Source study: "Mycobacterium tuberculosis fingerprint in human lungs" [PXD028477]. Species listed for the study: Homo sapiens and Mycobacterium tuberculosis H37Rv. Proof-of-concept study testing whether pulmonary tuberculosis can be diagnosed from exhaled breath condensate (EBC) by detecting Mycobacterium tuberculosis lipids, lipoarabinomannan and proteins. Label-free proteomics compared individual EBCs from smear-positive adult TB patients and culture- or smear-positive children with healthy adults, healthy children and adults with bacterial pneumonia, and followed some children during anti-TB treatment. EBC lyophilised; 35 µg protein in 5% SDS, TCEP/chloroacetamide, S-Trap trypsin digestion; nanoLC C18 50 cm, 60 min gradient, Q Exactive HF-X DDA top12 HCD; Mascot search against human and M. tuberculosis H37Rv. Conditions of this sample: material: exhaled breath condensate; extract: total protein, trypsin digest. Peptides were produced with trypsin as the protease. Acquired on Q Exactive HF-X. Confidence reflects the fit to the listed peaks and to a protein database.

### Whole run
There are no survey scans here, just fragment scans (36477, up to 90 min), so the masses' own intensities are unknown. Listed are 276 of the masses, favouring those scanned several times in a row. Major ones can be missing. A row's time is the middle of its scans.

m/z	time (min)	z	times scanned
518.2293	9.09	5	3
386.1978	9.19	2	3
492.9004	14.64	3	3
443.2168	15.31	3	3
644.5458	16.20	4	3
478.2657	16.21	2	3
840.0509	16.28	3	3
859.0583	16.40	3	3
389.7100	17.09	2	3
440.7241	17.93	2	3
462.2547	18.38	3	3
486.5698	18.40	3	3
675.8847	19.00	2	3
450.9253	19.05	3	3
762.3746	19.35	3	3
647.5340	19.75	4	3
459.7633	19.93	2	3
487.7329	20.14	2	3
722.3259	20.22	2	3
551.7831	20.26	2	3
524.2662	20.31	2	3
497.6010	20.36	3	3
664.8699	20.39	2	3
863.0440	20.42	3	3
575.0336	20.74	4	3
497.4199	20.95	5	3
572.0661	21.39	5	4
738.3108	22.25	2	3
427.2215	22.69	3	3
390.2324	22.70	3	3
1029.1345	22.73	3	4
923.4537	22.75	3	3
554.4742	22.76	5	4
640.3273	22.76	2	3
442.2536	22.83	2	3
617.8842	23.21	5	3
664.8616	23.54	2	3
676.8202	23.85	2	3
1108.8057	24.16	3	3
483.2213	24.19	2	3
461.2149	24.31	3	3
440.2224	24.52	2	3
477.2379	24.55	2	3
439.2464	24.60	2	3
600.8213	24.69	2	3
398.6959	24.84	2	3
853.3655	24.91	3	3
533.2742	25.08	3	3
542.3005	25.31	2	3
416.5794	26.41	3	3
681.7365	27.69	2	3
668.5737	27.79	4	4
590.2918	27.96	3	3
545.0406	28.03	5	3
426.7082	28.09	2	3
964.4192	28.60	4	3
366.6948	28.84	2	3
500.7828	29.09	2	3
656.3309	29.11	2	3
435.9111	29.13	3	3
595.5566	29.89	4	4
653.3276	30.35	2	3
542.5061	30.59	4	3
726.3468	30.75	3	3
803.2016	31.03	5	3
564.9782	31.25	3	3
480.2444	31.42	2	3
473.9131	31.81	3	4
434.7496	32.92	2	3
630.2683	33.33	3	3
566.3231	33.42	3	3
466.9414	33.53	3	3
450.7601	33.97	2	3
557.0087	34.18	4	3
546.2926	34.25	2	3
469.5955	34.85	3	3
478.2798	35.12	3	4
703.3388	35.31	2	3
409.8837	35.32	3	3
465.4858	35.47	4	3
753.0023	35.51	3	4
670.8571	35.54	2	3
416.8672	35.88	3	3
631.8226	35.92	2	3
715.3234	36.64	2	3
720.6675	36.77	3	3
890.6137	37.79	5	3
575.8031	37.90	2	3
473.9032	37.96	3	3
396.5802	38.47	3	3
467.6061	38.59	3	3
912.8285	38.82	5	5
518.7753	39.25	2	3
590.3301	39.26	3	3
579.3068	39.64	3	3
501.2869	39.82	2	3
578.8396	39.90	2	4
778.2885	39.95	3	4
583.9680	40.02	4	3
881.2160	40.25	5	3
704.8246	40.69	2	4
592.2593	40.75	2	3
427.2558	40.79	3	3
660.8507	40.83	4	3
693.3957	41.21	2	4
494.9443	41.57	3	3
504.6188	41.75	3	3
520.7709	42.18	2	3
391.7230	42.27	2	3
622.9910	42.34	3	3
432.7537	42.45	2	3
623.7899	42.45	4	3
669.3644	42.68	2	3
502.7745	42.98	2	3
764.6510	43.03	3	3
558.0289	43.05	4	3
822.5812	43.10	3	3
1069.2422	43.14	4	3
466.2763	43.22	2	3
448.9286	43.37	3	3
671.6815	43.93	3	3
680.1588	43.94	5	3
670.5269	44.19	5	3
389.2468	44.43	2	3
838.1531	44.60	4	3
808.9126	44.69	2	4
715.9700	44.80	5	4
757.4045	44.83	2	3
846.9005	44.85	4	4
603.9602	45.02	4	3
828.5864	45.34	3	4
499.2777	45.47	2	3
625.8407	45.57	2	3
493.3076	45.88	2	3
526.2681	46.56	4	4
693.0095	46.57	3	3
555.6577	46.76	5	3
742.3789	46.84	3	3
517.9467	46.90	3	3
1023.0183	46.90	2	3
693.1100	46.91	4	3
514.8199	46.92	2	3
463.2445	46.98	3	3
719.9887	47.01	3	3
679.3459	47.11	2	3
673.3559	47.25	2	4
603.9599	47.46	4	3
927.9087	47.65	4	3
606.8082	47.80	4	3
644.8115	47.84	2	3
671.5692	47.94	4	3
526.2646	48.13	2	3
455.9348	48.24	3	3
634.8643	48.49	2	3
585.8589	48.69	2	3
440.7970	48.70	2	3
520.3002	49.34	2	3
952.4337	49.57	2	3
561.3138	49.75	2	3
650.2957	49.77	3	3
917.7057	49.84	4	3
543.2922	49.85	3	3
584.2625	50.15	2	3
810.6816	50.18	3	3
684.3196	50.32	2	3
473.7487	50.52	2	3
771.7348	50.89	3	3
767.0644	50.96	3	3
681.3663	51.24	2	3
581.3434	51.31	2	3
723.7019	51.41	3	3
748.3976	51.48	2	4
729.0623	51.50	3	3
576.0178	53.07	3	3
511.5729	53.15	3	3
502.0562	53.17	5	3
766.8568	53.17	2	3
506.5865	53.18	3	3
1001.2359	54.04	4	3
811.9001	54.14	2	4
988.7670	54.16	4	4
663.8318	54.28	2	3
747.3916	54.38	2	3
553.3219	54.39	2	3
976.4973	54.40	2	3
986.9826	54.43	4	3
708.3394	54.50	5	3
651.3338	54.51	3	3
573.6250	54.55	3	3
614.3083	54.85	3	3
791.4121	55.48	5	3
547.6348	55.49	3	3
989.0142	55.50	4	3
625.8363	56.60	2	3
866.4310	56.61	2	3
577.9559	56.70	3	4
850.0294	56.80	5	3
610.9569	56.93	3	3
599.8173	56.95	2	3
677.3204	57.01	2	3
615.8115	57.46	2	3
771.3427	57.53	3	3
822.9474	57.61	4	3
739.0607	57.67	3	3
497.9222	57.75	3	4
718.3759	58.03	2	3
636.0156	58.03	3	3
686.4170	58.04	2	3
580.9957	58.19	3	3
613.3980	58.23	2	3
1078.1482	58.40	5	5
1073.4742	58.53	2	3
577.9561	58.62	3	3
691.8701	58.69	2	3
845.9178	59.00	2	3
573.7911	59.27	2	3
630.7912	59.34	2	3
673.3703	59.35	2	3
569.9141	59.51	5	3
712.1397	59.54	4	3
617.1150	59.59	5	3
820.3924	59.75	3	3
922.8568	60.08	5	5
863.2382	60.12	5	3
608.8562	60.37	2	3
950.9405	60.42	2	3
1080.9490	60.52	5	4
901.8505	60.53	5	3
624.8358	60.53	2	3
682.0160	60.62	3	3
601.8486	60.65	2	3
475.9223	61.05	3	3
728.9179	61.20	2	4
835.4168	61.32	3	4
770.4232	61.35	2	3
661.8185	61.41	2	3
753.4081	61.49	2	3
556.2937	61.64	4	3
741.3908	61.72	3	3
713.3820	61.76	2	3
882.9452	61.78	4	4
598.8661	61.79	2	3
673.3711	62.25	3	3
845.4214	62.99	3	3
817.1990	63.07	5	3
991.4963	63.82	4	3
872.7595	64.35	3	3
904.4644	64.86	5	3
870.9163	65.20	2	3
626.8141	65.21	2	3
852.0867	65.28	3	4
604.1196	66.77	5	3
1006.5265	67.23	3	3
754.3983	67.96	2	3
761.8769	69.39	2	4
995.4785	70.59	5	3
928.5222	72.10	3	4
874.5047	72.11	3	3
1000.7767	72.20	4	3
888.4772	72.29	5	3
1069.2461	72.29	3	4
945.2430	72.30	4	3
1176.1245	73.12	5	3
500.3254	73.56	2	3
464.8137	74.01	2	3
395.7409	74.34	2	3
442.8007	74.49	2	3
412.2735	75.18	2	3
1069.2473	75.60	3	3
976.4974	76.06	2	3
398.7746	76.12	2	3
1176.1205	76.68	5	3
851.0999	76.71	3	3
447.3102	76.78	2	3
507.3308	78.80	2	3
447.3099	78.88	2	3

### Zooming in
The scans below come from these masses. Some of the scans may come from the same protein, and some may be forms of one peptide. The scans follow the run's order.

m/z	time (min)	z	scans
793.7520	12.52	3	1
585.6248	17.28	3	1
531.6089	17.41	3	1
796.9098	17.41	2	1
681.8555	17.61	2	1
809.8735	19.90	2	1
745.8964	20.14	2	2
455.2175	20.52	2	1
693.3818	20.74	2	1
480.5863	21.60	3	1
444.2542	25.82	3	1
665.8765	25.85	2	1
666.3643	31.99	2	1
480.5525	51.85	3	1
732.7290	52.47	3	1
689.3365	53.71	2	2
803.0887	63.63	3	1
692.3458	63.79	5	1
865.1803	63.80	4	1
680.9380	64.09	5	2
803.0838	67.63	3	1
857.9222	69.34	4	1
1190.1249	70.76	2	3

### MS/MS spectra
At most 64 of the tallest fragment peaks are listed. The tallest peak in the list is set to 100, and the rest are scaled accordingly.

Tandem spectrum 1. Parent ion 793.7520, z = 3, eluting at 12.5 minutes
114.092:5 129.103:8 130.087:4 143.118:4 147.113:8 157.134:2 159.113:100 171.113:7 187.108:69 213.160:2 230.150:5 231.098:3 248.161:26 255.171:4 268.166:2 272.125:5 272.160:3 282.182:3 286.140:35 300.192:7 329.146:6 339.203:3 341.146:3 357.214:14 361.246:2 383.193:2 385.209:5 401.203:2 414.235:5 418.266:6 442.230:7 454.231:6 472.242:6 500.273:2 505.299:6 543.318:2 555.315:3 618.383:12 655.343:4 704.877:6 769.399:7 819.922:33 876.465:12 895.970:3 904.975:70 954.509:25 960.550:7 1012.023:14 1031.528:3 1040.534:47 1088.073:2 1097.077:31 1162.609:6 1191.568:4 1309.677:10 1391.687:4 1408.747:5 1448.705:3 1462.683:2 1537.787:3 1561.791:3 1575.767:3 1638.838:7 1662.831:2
Ranking:
* SVLGDVGITEVFSDRADLSGITK (99%)
Fragment matches: a2 at 159.11; y17++ at 904.98; b2 at 187.11; y20++ at 1040.53; internal LGD at 286.14; y15++ at 819.92; y21++ at 1097.08; y2 at 248.16; y18++ at 954.51; b4 at 357.21; y19++ at 1012.02; y6 at 618.38; y16++ at 876.47; y12 at 1309.68; y1 at 147.11; y1-H2O at 129.10; b3 at 300.19; y9 at 960.55; internal LG at 171.11; y15 at 1638.84; y14++ at 769.40; b5-H2O at 454.23; internal GDVG at 329.15; y4 at 418.27; y13++ at 704.88; b5 at 472.24; y5 at 505.30; y11 at 1162.61; internal VLGD at 385.21; y2-H2O at 230.15; y13 at 1408.75; internal GDV at 272.13; internal LG-CO at 143.12; y12++ at 655.34; y1-NH3 at 130.09; y17-H2O++ at 895.97; b4-H2O at 339.20; y20-H2O++ at 1031.53; b3-H2O at 282.18; y14 at 1537.79; internal TE at 231.10; internal GIT at 272.16; y3 at 361.25; y21-H2O++ at 1088.07; internal VL at 213.16; internal GITE at 401.20

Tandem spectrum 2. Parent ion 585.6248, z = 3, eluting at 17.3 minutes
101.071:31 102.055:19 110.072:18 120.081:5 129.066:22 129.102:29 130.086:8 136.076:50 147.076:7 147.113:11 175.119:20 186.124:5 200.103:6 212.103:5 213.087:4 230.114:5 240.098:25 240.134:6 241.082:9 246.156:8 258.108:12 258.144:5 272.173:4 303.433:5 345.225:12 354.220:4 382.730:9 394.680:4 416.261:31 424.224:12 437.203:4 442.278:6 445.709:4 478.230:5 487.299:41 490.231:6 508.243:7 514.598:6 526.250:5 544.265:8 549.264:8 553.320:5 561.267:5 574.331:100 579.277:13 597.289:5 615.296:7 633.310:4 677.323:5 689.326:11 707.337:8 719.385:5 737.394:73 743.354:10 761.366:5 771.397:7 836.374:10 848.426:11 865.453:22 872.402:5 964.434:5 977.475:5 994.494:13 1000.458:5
Ranking: unassigned

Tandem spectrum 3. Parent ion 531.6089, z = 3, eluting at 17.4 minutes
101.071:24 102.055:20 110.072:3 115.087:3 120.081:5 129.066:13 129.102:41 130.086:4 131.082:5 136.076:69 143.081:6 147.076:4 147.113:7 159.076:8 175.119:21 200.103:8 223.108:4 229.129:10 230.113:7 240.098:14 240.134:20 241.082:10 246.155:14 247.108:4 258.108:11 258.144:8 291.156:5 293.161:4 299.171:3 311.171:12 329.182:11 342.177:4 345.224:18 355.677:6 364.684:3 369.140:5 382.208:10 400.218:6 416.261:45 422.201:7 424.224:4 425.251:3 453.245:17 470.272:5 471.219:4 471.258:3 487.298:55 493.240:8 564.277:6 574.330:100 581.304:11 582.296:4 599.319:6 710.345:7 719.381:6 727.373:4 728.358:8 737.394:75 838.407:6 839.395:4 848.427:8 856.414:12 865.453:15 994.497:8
Ranking:
* EKAAAQEQYSAAVAR (99%)
Fragment matches: y6 at 574.33; y7 at 737.39; Imm-Y at 136.08; y5 at 487.30; y4 at 416.26; Imm-Q at 101.07; y1 at 175.12; b2-H2O at 240.13; a1 at 102.06; y3 at 345.22; b5-H2O at 453.25; y8 at 865.45; y2 at 246.16; internal QE-H2O at 240.10; b8 at 856.41; b3-H2O at 311.17; internal QE at 258.11; b3 at 329.18; b6-H2O at 581.30; b4-H2O at 382.21; y2-NH3 at 229.13; b2 at 258.14; y9 at 994.50; b7 at 728.36; y8-NH3 at 848.43; internal AQ at 200.10; internal SA at 159.08; internal SAA at 230.11; b7-H2O at 710.35; b8-H2O at 838.41; b6 at 599.32; internal AA at 143.08; y7-H2O at 719.38; b7-H2O++ at 355.68; b4 at 400.22; internal SA-CO at 131.08; y5-NH3 at 470.27; b6-H2O++ at 291.16; y8-H2O++ at 424.22; b8-NH3 at 839.40; internal AAAQ at 342.18; b5 at 471.26; b7++ at 364.68; internal AA-CO at 115.09

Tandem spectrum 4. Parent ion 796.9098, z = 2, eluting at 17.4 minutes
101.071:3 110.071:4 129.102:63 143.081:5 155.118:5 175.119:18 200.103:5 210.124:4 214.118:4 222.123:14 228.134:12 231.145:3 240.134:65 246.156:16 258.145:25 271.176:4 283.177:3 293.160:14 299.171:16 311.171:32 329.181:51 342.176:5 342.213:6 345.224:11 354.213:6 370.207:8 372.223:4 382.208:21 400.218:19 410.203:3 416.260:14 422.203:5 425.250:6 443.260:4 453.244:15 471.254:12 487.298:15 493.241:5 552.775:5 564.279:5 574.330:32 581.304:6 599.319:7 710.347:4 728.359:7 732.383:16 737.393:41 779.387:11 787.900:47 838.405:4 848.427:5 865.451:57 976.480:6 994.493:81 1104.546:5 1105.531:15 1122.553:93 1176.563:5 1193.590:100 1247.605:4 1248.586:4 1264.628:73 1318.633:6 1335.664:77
The same neutral mass as scan 3, at another charge and at about the same time. Recurring here: scan 3's y2, y3, y4, y5, y6, y7, y8 and y9.
Ranking:
* EKAAAQEQYSAAVAR (99%)
Fragment matches: y11 at 1193.59; y10 at 1122.55; y9 at 994.49; y13 at 1335.66; y12 at 1264.63; b2-H2O at 240.13; y8 at 865.45; b3 at 329.18; prec-H2O++ at 787.90; y7 at 737.39; y6 at 574.33; b3-H2O at 311.17; b2 at 258.15; b4-H2O at 382.21; b4 at 400.22; y1 at 175.12; y2 at 246.16; y14++ at 732.38; y5 at 487.30; b5-H2O at 453.24; y10-NH3 at 1105.53; y4 at 416.26; b5 at 471.25; y3 at 345.22; b6 at 599.32; b7 at 728.36; internal KAAA at 342.21; y9-H2O at 976.48; y13-NH3 at 1318.63; b6-H2O at 581.30; y8-NH3 at 848.43; y10-H2O++ at 552.78; internal AA at 143.08; internal AQ at 200.10; y10-H2O at 1104.55; internal AAAQ at 342.18; y11-NH3 at 1176.56; b7-H2O at 710.35; y12-NH3 at 1247.61; b8-H2O at 838.41; b12 at 1248.59; internal KAA at 271.18; a5 at 443.26; internal AAA at 214.12; a4 at 372.22; Imm-Q at 101.07

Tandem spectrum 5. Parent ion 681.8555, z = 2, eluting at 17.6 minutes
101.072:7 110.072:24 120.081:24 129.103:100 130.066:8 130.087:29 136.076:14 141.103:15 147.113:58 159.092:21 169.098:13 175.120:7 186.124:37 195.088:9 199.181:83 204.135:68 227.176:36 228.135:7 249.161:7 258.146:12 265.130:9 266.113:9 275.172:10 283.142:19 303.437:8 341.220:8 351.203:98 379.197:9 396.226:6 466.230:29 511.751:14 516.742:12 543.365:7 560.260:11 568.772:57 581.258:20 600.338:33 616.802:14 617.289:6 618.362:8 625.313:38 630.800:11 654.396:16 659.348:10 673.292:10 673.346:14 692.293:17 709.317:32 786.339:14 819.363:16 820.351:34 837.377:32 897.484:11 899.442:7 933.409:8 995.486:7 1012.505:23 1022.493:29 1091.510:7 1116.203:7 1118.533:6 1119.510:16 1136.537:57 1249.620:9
Ranking:
* ILNK(+57.02)QQDDFGK (90%)
Fragment matches: y1-H2O at 129.10; y3 at 351.20; a2 at 199.18; y2 at 204.14; y1 at 147.11; y9 at 1136.54; y9++ at 568.77; y10++ at 625.31; y2-H2O at 186.12; b2 at 227.18; y7-NH3 at 820.35; y7 at 837.38; y6 at 709.32; y4 at 466.23; y1-NH3 at 130.09; y8 at 1022.49; Imm-F at 120.08; b8 at 1012.51; y5 at 581.26; y6-NH3 at 692.29; b5 at 654.40; y9-NH3 at 1119.51; y7-H2O at 819.36; y8++ at 511.75; prec-NH3++ at 673.35; y10-NH3++ at 616.80; b7 at 897.48; y9-NH3++ at 560.26; y10 at 1249.62; b3 at 341.22; b8-NH3 at 995.49; Imm-Q at 101.07; internal LN at 228.14; y9-H2O at 1118.53

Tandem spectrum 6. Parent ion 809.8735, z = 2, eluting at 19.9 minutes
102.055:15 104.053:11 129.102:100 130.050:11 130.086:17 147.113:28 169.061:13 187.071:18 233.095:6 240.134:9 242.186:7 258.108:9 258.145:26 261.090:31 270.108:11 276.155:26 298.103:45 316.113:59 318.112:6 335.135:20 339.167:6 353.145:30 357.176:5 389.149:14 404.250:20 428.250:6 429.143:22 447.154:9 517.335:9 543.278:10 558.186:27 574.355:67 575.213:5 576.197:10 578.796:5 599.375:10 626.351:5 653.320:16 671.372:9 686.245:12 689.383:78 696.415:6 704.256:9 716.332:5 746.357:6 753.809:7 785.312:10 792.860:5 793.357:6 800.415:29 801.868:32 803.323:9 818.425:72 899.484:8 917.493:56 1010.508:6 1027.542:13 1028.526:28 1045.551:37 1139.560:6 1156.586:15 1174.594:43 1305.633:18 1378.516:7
Ranking: unknown

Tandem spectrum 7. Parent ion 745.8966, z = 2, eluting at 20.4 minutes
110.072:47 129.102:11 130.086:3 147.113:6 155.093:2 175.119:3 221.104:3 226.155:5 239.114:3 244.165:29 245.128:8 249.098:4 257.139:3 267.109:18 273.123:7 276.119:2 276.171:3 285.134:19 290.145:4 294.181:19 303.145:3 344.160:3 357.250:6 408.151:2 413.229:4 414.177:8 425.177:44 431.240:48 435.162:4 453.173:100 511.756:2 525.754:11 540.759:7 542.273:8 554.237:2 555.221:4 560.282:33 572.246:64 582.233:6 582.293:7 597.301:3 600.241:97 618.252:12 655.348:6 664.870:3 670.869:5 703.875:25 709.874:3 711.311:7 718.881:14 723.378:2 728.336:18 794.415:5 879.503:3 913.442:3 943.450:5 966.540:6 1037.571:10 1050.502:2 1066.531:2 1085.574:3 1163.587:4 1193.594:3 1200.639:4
Ranking:
* K(+162.05)YASSANLHLPK (40%)
Fragment matches: Imm-H at 110.07; y2 at 244.17; y1-H2O at 129.10; y10 at 1037.57; y1 at 147.11; y3 at 357.25; y9 at 966.54; y2-H2O at 226.16; y11 at 1200.64; y8 at 879.50; y1-NH3 at 130.09

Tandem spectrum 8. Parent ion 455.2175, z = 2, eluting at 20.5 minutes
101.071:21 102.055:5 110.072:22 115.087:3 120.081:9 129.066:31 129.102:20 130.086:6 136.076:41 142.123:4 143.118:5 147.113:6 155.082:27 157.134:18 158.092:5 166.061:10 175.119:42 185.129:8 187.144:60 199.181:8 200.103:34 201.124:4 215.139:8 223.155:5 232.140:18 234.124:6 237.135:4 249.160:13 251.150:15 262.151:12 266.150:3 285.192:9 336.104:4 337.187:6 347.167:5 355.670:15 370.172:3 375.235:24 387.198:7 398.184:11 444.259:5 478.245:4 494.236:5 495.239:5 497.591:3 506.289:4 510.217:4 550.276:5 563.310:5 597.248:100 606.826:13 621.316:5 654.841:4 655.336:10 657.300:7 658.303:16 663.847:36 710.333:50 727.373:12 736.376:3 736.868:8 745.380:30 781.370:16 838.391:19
Ranking:
* AGALC(+119.00)LSR (90%)
Fragment matches: y4 at 597.25; y5 at 710.33; y1 at 175.12; b3 at 200.10; b2 at 129.07; y3 at 375.24; a2 at 101.07; y7 at 838.39; y6 at 781.37; y5++ at 355.67; y2 at 262.15; y1-NH3 at 158.09

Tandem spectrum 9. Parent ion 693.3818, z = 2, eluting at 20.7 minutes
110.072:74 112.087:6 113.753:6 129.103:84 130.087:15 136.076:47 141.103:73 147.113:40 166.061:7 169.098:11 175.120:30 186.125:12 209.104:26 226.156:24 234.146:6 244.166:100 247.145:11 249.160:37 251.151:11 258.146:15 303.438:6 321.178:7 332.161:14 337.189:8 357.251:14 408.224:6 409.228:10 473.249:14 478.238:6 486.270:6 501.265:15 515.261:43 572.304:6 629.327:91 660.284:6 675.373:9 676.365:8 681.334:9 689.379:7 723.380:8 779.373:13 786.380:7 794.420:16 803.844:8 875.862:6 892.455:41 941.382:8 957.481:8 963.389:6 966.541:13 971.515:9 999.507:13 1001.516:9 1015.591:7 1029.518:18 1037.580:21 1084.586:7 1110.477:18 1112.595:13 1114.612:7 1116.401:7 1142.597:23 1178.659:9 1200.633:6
Ranking:
* K(+57.02)YASSANLHLPK (90%)
Fragment matches: y2 at 244.17; y1-H2O at 129.10; Imm-H at 110.07; Imm-Y at 136.08; b9++ at 515.26; b8 at 892.46; y1 at 147.11; y2-H2O at 226.16; b10 at 1142.60; y10 at 1037.58; b9 at 1029.52; y1-NH3 at 130.09; b2-NH3 at 332.16; y3 at 357.25; b7 at 779.37; y9 at 966.54; a9 at 1001.52; y11 at 1200.63

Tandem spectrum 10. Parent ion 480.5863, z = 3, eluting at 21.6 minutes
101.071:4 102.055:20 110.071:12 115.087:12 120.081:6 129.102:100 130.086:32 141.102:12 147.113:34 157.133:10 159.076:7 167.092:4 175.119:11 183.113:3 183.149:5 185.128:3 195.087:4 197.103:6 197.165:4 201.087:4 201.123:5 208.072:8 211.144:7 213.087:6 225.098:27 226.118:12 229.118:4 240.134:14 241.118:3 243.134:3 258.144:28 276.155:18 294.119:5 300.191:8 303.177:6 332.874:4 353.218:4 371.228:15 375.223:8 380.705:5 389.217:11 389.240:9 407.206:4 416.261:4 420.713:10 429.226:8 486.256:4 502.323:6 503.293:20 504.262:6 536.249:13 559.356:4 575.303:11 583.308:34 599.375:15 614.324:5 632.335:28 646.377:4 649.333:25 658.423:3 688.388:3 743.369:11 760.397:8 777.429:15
Ranking:
* KELPDPQESIQR (99%)
Fragment matches: b5 at 583.31; b2 at 258.14; y5 at 632.34; y4 at 503.29; Imm-E at 102.06; b3 at 371.23; b2-H2O at 240.13; y6-NH3 at 743.37; y1 at 175.12; y7-NH3++ at 420.71; y6 at 760.40; y7++ at 429.23; y2 at 303.18; y5-H2O at 614.32; y6++ at 380.71; y3 at 416.26; b3-H2O at 353.22; Imm-Q at 101.07; b2-NH3 at 241.12

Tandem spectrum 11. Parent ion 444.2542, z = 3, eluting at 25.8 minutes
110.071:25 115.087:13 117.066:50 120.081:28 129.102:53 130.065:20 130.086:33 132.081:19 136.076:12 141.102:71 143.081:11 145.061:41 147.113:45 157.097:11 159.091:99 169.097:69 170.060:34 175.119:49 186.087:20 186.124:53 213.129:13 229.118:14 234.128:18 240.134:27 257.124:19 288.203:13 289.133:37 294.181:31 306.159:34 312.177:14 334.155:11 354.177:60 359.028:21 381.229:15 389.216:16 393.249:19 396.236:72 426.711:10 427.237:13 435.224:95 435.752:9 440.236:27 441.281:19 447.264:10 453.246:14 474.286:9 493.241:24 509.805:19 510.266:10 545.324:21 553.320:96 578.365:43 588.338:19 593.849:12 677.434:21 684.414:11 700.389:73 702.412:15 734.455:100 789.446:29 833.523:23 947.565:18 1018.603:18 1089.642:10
Ranking:
* GSPAANVGVK(+57.02)VFK (90%)
Fragment matches: y6 at 734.46; y11+++ at 396.24; internal PAAN at 354.18; y1-H2O at 129.10; a2 at 117.07; y1 at 147.11; y4 at 578.37; b2 at 145.06; y1-NH3 at 130.09; y2 at 294.18; Imm-F at 120.08; internal PAA at 240.13; y7 at 833.52; y5 at 677.43; y10++ at 545.32; y9++ at 509.81; y3 at 393.25; internal VGVK(+57.02) at 441.28; internal AAN at 257.12; y8 at 947.57; y9 at 1018.60; internal PAANV at 453.25; y11++ at 593.85; y10 at 1089.64; internal PAANVG at 510.27; y8++ at 474.29

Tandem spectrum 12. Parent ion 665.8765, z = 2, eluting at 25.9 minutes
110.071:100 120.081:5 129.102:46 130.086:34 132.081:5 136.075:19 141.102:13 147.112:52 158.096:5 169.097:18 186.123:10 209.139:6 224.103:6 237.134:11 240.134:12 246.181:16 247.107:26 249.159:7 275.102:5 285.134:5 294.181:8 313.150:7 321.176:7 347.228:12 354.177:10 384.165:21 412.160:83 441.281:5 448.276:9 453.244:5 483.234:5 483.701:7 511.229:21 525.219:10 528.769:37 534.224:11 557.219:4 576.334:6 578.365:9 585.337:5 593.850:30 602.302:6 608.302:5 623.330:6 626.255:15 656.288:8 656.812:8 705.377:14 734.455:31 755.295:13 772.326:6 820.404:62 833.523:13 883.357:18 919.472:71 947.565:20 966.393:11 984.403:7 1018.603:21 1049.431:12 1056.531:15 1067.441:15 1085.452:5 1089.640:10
Same neutral mass as scan 11, in a different charge state and at about the same time. Shared peaks include that scan's y2, y4, y6, y7, y8, y9, y10 and y11++.
Ranking:
* GSPAANVGVK(+57.02)VFK (75%)
Fragment matches: y1 at 147.11; y1-H2O at 129.10; y1-NH3 at 130.09; y6 at 734.46; y11++ at 593.85; y9 at 1018.60; y8 at 947.57; y7 at 833.52; internal PAA at 240.13; y10 at 1089.64; internal PAAN at 354.18; y4 at 578.37; y2 at 294.18; b4 at 313.15; b3-H2O at 224.10; internal VGVK(+57.02) at 441.28; Imm-F at 120.08; internal PAANV at 453.24; y11-NH3++ at 585.34

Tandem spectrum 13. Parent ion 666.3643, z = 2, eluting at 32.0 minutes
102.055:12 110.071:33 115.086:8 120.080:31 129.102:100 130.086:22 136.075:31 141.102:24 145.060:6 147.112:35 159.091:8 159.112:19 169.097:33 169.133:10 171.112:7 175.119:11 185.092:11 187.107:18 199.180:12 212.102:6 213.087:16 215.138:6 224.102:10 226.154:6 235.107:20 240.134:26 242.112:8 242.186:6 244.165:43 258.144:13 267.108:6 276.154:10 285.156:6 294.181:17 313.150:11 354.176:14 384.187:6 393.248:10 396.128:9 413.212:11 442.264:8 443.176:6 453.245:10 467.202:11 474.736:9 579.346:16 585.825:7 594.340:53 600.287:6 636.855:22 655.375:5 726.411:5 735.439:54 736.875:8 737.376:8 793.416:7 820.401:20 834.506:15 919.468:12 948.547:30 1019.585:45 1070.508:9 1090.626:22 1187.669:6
Relative to scan 11, this peptide measures about 0.97 Da heavier. Recurring here: that scan's b2, y1, y2 and y3. Shifted by that mass: scan 11's y4 to 579.35, y6 to 735.44, y7 to 834.51, y8 to 948.55, y9 to 1019.59.
Ranking:
* GSPAANVGVK(+58.01)VFK (75%)
Fragment matches: y1-H2O at 129.10; y6 at 735.44; y11++ at 594.34; y9 at 1019.59; y1 at 147.11; Imm-F at 120.08; y8 at 948.55; internal PAA at 240.13; y1-NH3 at 130.09; y10 at 1090.63; y2 at 294.18; y4 at 579.35; y7 at 834.51; internal PAAN at 354.18; b4 at 313.15; b3-H2O at 224.10; internal PAANV at 453.25; y3 at 393.25; internal VGVK(+58.01) at 442.26; b3 at 242.11; y11-NH3++ at 585.83; b5 at 384.19; b2 at 145.06; y11 at 1187.67; a4 at 285.16

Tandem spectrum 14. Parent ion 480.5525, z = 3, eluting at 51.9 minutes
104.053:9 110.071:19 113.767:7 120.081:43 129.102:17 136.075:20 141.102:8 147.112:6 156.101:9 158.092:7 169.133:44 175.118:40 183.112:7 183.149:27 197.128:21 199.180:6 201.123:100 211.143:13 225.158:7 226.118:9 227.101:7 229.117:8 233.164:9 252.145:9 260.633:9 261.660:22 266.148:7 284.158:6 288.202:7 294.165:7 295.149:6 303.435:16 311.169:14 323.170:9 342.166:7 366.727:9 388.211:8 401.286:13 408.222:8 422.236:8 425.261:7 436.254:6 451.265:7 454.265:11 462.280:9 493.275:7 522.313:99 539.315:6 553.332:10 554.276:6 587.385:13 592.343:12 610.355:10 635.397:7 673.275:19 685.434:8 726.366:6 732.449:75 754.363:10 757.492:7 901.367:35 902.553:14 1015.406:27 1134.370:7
Ranking:
* DIPVNPMC(+119.00)IYR (90%)
Fragment matches: a2 at 201.12; y1 at 175.12; y6 at 901.37; y7 at 1015.41; Imm-Y at 136.08; y4 at 673.28; internal PVN at 311.17; Imm-M at 104.05; internal PVNP at 408.22; b2 at 229.12; y3 at 451.27; y1-NH3 at 158.09

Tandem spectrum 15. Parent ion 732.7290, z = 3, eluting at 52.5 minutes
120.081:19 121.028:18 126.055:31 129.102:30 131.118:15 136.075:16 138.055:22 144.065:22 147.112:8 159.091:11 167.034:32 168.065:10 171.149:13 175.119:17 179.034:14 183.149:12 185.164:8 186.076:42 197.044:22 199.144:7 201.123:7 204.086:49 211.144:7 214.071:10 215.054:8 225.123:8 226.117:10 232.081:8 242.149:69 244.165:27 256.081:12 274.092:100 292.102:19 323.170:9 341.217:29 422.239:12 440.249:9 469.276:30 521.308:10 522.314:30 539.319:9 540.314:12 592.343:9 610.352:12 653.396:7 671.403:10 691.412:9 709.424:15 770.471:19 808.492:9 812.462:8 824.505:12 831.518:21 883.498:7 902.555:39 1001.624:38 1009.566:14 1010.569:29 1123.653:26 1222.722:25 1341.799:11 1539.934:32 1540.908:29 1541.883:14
Ranking: unidentified

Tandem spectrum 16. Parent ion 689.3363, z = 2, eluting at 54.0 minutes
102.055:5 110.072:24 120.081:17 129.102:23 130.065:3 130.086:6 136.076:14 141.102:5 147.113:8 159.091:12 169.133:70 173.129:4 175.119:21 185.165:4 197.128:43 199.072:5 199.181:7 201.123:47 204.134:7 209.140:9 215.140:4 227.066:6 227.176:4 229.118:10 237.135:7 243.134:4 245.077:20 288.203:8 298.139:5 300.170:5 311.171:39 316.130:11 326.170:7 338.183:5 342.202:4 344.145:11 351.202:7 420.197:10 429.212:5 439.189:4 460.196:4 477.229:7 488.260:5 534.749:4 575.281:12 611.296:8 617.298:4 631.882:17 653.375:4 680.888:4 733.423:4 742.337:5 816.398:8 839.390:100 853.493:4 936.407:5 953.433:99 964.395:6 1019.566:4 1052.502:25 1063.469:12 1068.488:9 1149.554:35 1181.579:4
Against scan 14, this peptide measures about 61.98 Da lighter. Shared peaks include scan 14's b2 and y1. Moved by the same mass: that scan's y4 to 611.30, y6 to 839.39, y7 to 953.43.
Ranking:
* DIPVNPMC(+57.02)IYR (99%)
Fragment matches: y6 at 839.39; y7 at 953.43; internal PV-CO at 169.13; a2 at 201.12; internal PV at 197.13; internal PVN at 311.17; y9 at 1149.55; y8 at 1052.50; y1 at 175.12; Imm-Y at 136.08; y9++ at 575.28; b2 at 229.12; y6++ at 420.20; y4 at 611.30; b3 at 326.17; y5 at 742.34; y7-NH3 at 936.41; y2 at 338.18

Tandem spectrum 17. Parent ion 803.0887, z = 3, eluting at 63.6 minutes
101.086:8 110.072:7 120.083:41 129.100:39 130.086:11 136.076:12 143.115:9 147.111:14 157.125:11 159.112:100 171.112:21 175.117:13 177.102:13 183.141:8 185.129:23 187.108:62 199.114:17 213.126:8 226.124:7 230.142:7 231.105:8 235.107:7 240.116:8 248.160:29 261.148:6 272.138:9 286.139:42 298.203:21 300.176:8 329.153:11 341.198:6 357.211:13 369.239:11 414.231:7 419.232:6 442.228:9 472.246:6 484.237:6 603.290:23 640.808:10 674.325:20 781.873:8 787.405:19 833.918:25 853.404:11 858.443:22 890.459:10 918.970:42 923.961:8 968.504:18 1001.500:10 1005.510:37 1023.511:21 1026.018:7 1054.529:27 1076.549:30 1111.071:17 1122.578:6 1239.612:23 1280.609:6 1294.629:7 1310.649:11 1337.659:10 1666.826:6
Ranking:
* SVLGDVGITEVFSDRADLS(+27.99)GITK (20%)
* SVLGDVGITEVFS(+27.99)DRADLSGITK (20%)
These differ only in where the modification sits.
Fragment matches for the leading candidate: a2 at 159.11; b2 at 187.11; y17++ at 918.97; internal LGD at 286.14; Imm-F at 120.08; y2 at 248.16; y20++ at 1054.53; y15++ at 833.92; internal LG at 171.11; y18++ at 968.50; y21++ at 1111.07; y1 at 147.11; b4 at 357.21; y1-NH3 at 130.09; y16++ at 890.46; y12 at 1337.66; internal DR at 272.14; internal FS at 235.11; y19++ at 1026.02; y15 at 1666.83

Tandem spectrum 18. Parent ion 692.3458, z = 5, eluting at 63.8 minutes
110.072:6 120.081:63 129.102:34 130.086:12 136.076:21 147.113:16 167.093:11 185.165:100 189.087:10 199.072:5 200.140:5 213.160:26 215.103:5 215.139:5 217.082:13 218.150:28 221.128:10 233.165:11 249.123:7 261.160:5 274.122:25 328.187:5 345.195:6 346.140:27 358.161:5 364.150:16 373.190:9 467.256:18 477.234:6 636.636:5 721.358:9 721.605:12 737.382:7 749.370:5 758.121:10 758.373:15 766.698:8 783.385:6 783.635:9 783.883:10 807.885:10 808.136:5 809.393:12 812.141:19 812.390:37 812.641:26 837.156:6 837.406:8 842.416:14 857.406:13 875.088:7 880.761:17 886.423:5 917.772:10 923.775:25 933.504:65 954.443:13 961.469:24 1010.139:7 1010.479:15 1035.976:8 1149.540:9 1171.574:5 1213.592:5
Ranking:
* LVDTFLEDVKNLYH(+57.02)SEAFSINFRDAEEAK (70%)
Fragment matches: a2 at 185.17; Imm-F at 120.08; y1-H2O at 129.10; y2 at 218.15; internal DTF-H2O at 346.14; b2 at 213.16; y23+++ at 923.78; y24+++ at 961.47; Imm-Y at 136.08; b22+++ at 880.76; internal DTF at 364.15; y1 at 147.11; y25+++ at 1010.48; y21+++ at 842.42; internal DT at 217.08; y15++ at 857.41; y16++ at 954.44; y20+++ at 809.39; y1-NH3 at 130.09; internal FL-CO at 233.17; internal TF-CO at 221.13; internal DT-CO at 189.09; y19++ at 1149.54; y17++ at 1035.98; y19+++ at 766.70; internal TF at 249.12; internal DTFL at 477.23; Imm-H at 110.07; internal FL at 261.16; y13++ at 749.37; y20++ at 1213.59; internal DT-H2O at 199.07; internal VD at 215.10; y2-H2O at 200.14; y16+++ at 636.64; b3 at 328.19; internal LED at 358.16

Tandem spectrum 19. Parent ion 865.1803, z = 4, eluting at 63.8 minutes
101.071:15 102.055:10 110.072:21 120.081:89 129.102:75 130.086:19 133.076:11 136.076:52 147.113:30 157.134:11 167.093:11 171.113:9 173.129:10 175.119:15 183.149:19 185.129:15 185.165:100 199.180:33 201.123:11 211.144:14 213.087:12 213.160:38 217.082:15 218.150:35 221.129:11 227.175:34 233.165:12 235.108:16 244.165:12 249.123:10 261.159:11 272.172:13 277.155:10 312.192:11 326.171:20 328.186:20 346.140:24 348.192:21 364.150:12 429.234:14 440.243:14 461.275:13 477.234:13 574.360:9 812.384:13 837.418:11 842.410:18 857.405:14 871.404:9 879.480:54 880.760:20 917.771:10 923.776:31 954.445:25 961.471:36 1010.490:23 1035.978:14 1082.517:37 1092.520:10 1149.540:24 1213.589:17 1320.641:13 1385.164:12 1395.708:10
Ranking:
* LVDTFLEDVKNLYH(+57.02)SEAFSINFRDAEEAK (65%)
Fragment matches: a2 at 185.17; Imm-F at 120.08; y1-H2O at 129.10; Imm-Y at 136.08; b2 at 213.16; y27+++ at 1082.52; y24+++ at 961.47; y2 at 218.15; y23+++ at 923.78; y1 at 147.11; y16++ at 954.45; y19++ at 1149.54; internal DTF-H2O at 346.14; y25+++ at 1010.49; internal FSI at 348.19; Imm-H at 110.07; b22+++ at 880.76; b3 at 328.19; y1-NH3 at 130.09; y21+++ at 842.41; y20++ at 1213.59; internal FS at 235.11; internal DT at 217.08; b4 at 429.23; y15++ at 857.41; y17++ at 1035.98; b22++ at 1320.64; internal DTFL at 477.23; internal DTF at 364.15; internal FL-CO at 233.17; y23++ at 1385.16; internal TF-CO at 221.13; internal FL at 261.16; y2-NH3 at 201.12; y18++ at 1092.52; internal TF at 249.12; Imm-E at 102.06; internal LY at 277.16

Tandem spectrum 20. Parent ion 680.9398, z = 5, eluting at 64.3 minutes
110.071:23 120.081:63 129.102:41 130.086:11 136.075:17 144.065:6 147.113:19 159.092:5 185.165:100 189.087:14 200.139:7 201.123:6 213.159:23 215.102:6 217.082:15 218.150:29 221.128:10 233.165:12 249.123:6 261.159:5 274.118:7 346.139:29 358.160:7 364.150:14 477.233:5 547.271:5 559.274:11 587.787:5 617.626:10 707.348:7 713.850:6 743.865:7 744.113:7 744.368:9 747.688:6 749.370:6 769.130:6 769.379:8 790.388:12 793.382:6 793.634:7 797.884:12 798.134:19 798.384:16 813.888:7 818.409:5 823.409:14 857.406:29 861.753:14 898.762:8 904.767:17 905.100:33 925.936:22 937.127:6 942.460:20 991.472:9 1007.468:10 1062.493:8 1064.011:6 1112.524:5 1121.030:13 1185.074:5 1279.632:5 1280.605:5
Ranking:
* LVDTFLEDVKNLYHSEAFSINFRDAEEAK (99%)
Fragment matches: a2 at 185.17; Imm-F at 120.08; y1-H2O at 129.10; y23+++ M+1 at 905.10; internal DTF-H2O at 346.14; y2 at 218.15; y15++ at 857.41; Imm-H at 110.07; b2 at 213.16; y16++ at 925.94; y24+++ at 942.46; y1 at 147.11; Imm-Y at 136.08; y23+++ at 904.77; internal DT at 217.08; internal DT-CO at 189.09; y21+++ at 823.41; internal DTF at 364.15; b22+++ at 861.75; y19++ at 1121.03; y20+++ at 790.39; internal FL-CO at 233.17; y1-NH3 at 130.09; y16+++ at 617.63; internal TF-CO at 221.13; y17++ at 1007.47; y9-NH3 at 1062.49; internal LED at 358.16; y14++ at 813.89; y2-H2O at 200.14; internal TF at 249.12; y13++ at 749.37; y2-NH3 at 201.12; y19+++ at 747.69; y18++ at 1064.01; y12++ at 713.85; internal VD at 215.10; internal DTFL at 477.23; y5 at 547.27; internal FL at 261.16; y20++ at 1185.07; y19-NH3++ at 1112.52; y11 at 1279.63

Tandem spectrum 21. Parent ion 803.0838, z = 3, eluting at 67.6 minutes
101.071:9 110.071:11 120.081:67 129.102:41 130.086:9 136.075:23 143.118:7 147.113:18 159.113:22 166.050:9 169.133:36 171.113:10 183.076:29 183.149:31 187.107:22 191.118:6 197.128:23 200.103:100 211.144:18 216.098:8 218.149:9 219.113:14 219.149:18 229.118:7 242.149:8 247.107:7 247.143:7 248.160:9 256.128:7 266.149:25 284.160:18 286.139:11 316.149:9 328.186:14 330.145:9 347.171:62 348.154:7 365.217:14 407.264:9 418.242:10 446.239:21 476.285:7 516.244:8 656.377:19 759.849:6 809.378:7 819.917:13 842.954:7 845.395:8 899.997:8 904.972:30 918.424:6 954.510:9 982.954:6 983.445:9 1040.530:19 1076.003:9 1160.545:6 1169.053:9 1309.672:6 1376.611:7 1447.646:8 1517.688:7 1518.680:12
Ranking: not identified

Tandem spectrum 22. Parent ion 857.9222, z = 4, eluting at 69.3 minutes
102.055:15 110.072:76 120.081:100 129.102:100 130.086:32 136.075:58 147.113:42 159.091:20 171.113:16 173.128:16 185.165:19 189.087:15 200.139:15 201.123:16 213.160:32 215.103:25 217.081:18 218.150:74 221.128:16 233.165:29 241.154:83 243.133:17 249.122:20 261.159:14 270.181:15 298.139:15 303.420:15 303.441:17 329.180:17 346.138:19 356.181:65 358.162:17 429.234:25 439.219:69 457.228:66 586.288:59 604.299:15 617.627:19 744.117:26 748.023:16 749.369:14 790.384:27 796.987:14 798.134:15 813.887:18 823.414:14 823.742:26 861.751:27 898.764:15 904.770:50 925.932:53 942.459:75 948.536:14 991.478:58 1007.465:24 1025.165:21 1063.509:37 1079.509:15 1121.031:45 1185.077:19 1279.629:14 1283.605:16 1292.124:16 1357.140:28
Compared with scan 20, this peptide measures about 28.00 Da heavier. Shared peaks include scan 20's y16+++, y17++, y19++, y20++, y20+++, y21+++, y23+++ and y24+++. Moved by the same mass: scan 20's b2 to 241.15.
Ranking:
* (+27.99)-LVDTFLEDVKNLYHSEAFSINFRDAEEAK (90%)
Fragment matches: y1-H2O at 129.10; Imm-F at 120.08; b2 at 241.15; Imm-H at 110.07; y24+++ at 942.46; y2 at 218.15; b4-H2O at 439.22; b4 at 457.23; b3 at 356.18; b5-H2O at 586.29; Imm-Y at 136.08; y25+++ at 991.48; y16++ at 925.93; y23+++ at 904.77; y19++ at 1121.03; y1 at 147.11; y27+++ at 1063.51; y1-NH3 at 130.09; a2 at 213.16; internal FL-CO at 233.17; y20+++ at 790.38; y22+++ at 861.75; y21+++ M+1 at 823.74; a4 at 429.23; internal VD at 215.10; y17++ at 1007.47; y26+++ at 1025.17; internal TF at 249.12; y20++ at 1185.08; y16+++ at 617.63; y14++ at 813.89; internal DT at 217.08; internal LE at 243.13; y3-H2O at 329.18; internal LED at 358.16; y2-NH3 at 201.12; y22++ at 1292.12; y22-NH3++ at 1283.61; internal TF-CO at 221.13; internal DT-CO at 189.09; y9 at 1079.51; y2-H2O at 200.14; b5 at 604.30; Imm-E at 102.06; y21+++ at 823.41; internal FL at 261.16; y13++ at 749.37; y11 at 1279.63

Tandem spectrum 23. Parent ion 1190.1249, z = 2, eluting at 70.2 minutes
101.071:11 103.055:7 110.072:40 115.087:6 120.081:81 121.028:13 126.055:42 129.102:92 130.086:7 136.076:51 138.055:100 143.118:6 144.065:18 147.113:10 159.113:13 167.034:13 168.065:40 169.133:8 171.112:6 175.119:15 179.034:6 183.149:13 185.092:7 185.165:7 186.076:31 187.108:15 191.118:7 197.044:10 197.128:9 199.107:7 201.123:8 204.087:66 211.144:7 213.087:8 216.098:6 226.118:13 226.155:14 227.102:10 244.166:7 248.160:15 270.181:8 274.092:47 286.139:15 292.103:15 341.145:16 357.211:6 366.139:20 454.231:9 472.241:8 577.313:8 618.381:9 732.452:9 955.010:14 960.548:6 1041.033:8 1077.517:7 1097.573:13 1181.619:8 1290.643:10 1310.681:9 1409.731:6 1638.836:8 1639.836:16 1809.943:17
Same neutral mass as scan 1, in a different charge state, but 58 min later. Recurring here: scan 1's b2, b4, b5, y1, y2, y6, y9 and y15.
Ranking:
* SVLGDVGITEVFSDRADLSGITK (90%)
Fragment matches: y1-H2O at 129.10; Imm-F at 120.08; b2 at 187.11; y2 at 248.16; a2 at 159.11; y1 at 147.11; b5-H2O at 454.23; y6 at 618.38; y15 at 1638.84; prec-NH3++ at 1181.62; b5 at 472.24; y1-NH3 at 130.09; y9 at 960.55; b4 at 357.21

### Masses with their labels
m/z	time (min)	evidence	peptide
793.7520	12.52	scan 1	SVLGDVGITEVFSDRADLSGITK
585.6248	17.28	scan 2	no label
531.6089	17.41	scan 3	EKAAAQEQYSAAVAR
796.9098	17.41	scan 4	EKAAAQEQYSAAVAR
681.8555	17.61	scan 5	ILNK(+57.02)QQDDFGK
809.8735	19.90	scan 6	no label
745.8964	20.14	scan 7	K(+162.05)YASSANLHLPK (only a guess)
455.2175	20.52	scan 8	AGALC(+119.00)LSR
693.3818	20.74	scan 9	K(+57.02)YASSANLHLPK
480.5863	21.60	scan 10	KELPDPQESIQR
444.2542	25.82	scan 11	GSPAANVGVK(+57.02)VFK
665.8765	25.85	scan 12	GSPAANVGVK(+57.02)VFK (uncertain)
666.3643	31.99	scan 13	GSPAANVGVK(+58.01)VFK (uncertain)
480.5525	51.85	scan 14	DIPVNPMC(+119.00)IYR
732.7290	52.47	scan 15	no label
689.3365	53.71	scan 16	DIPVNPMC(+57.02)IYR
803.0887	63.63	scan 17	SVLGDVGITEVFSDRADLS(+27.99)GITK (only a guess)
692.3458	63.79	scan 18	LVDTFLEDVKNLYH(+57.02)SEAFSINFRDAEEAK (uncertain)
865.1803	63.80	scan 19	LVDTFLEDVKNLYH(+57.02)SEAFSINFRDAEEAK (uncertain)
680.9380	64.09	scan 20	LVDTFLEDVKNLYHSEAFSINFRDAEEAK
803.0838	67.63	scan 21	no label
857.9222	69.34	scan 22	(+27.99)-LVDTFLEDVKNLYHSEAFSINFRDAEEAK
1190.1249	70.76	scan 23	SVLGDVGITEVFSDRADLSGITK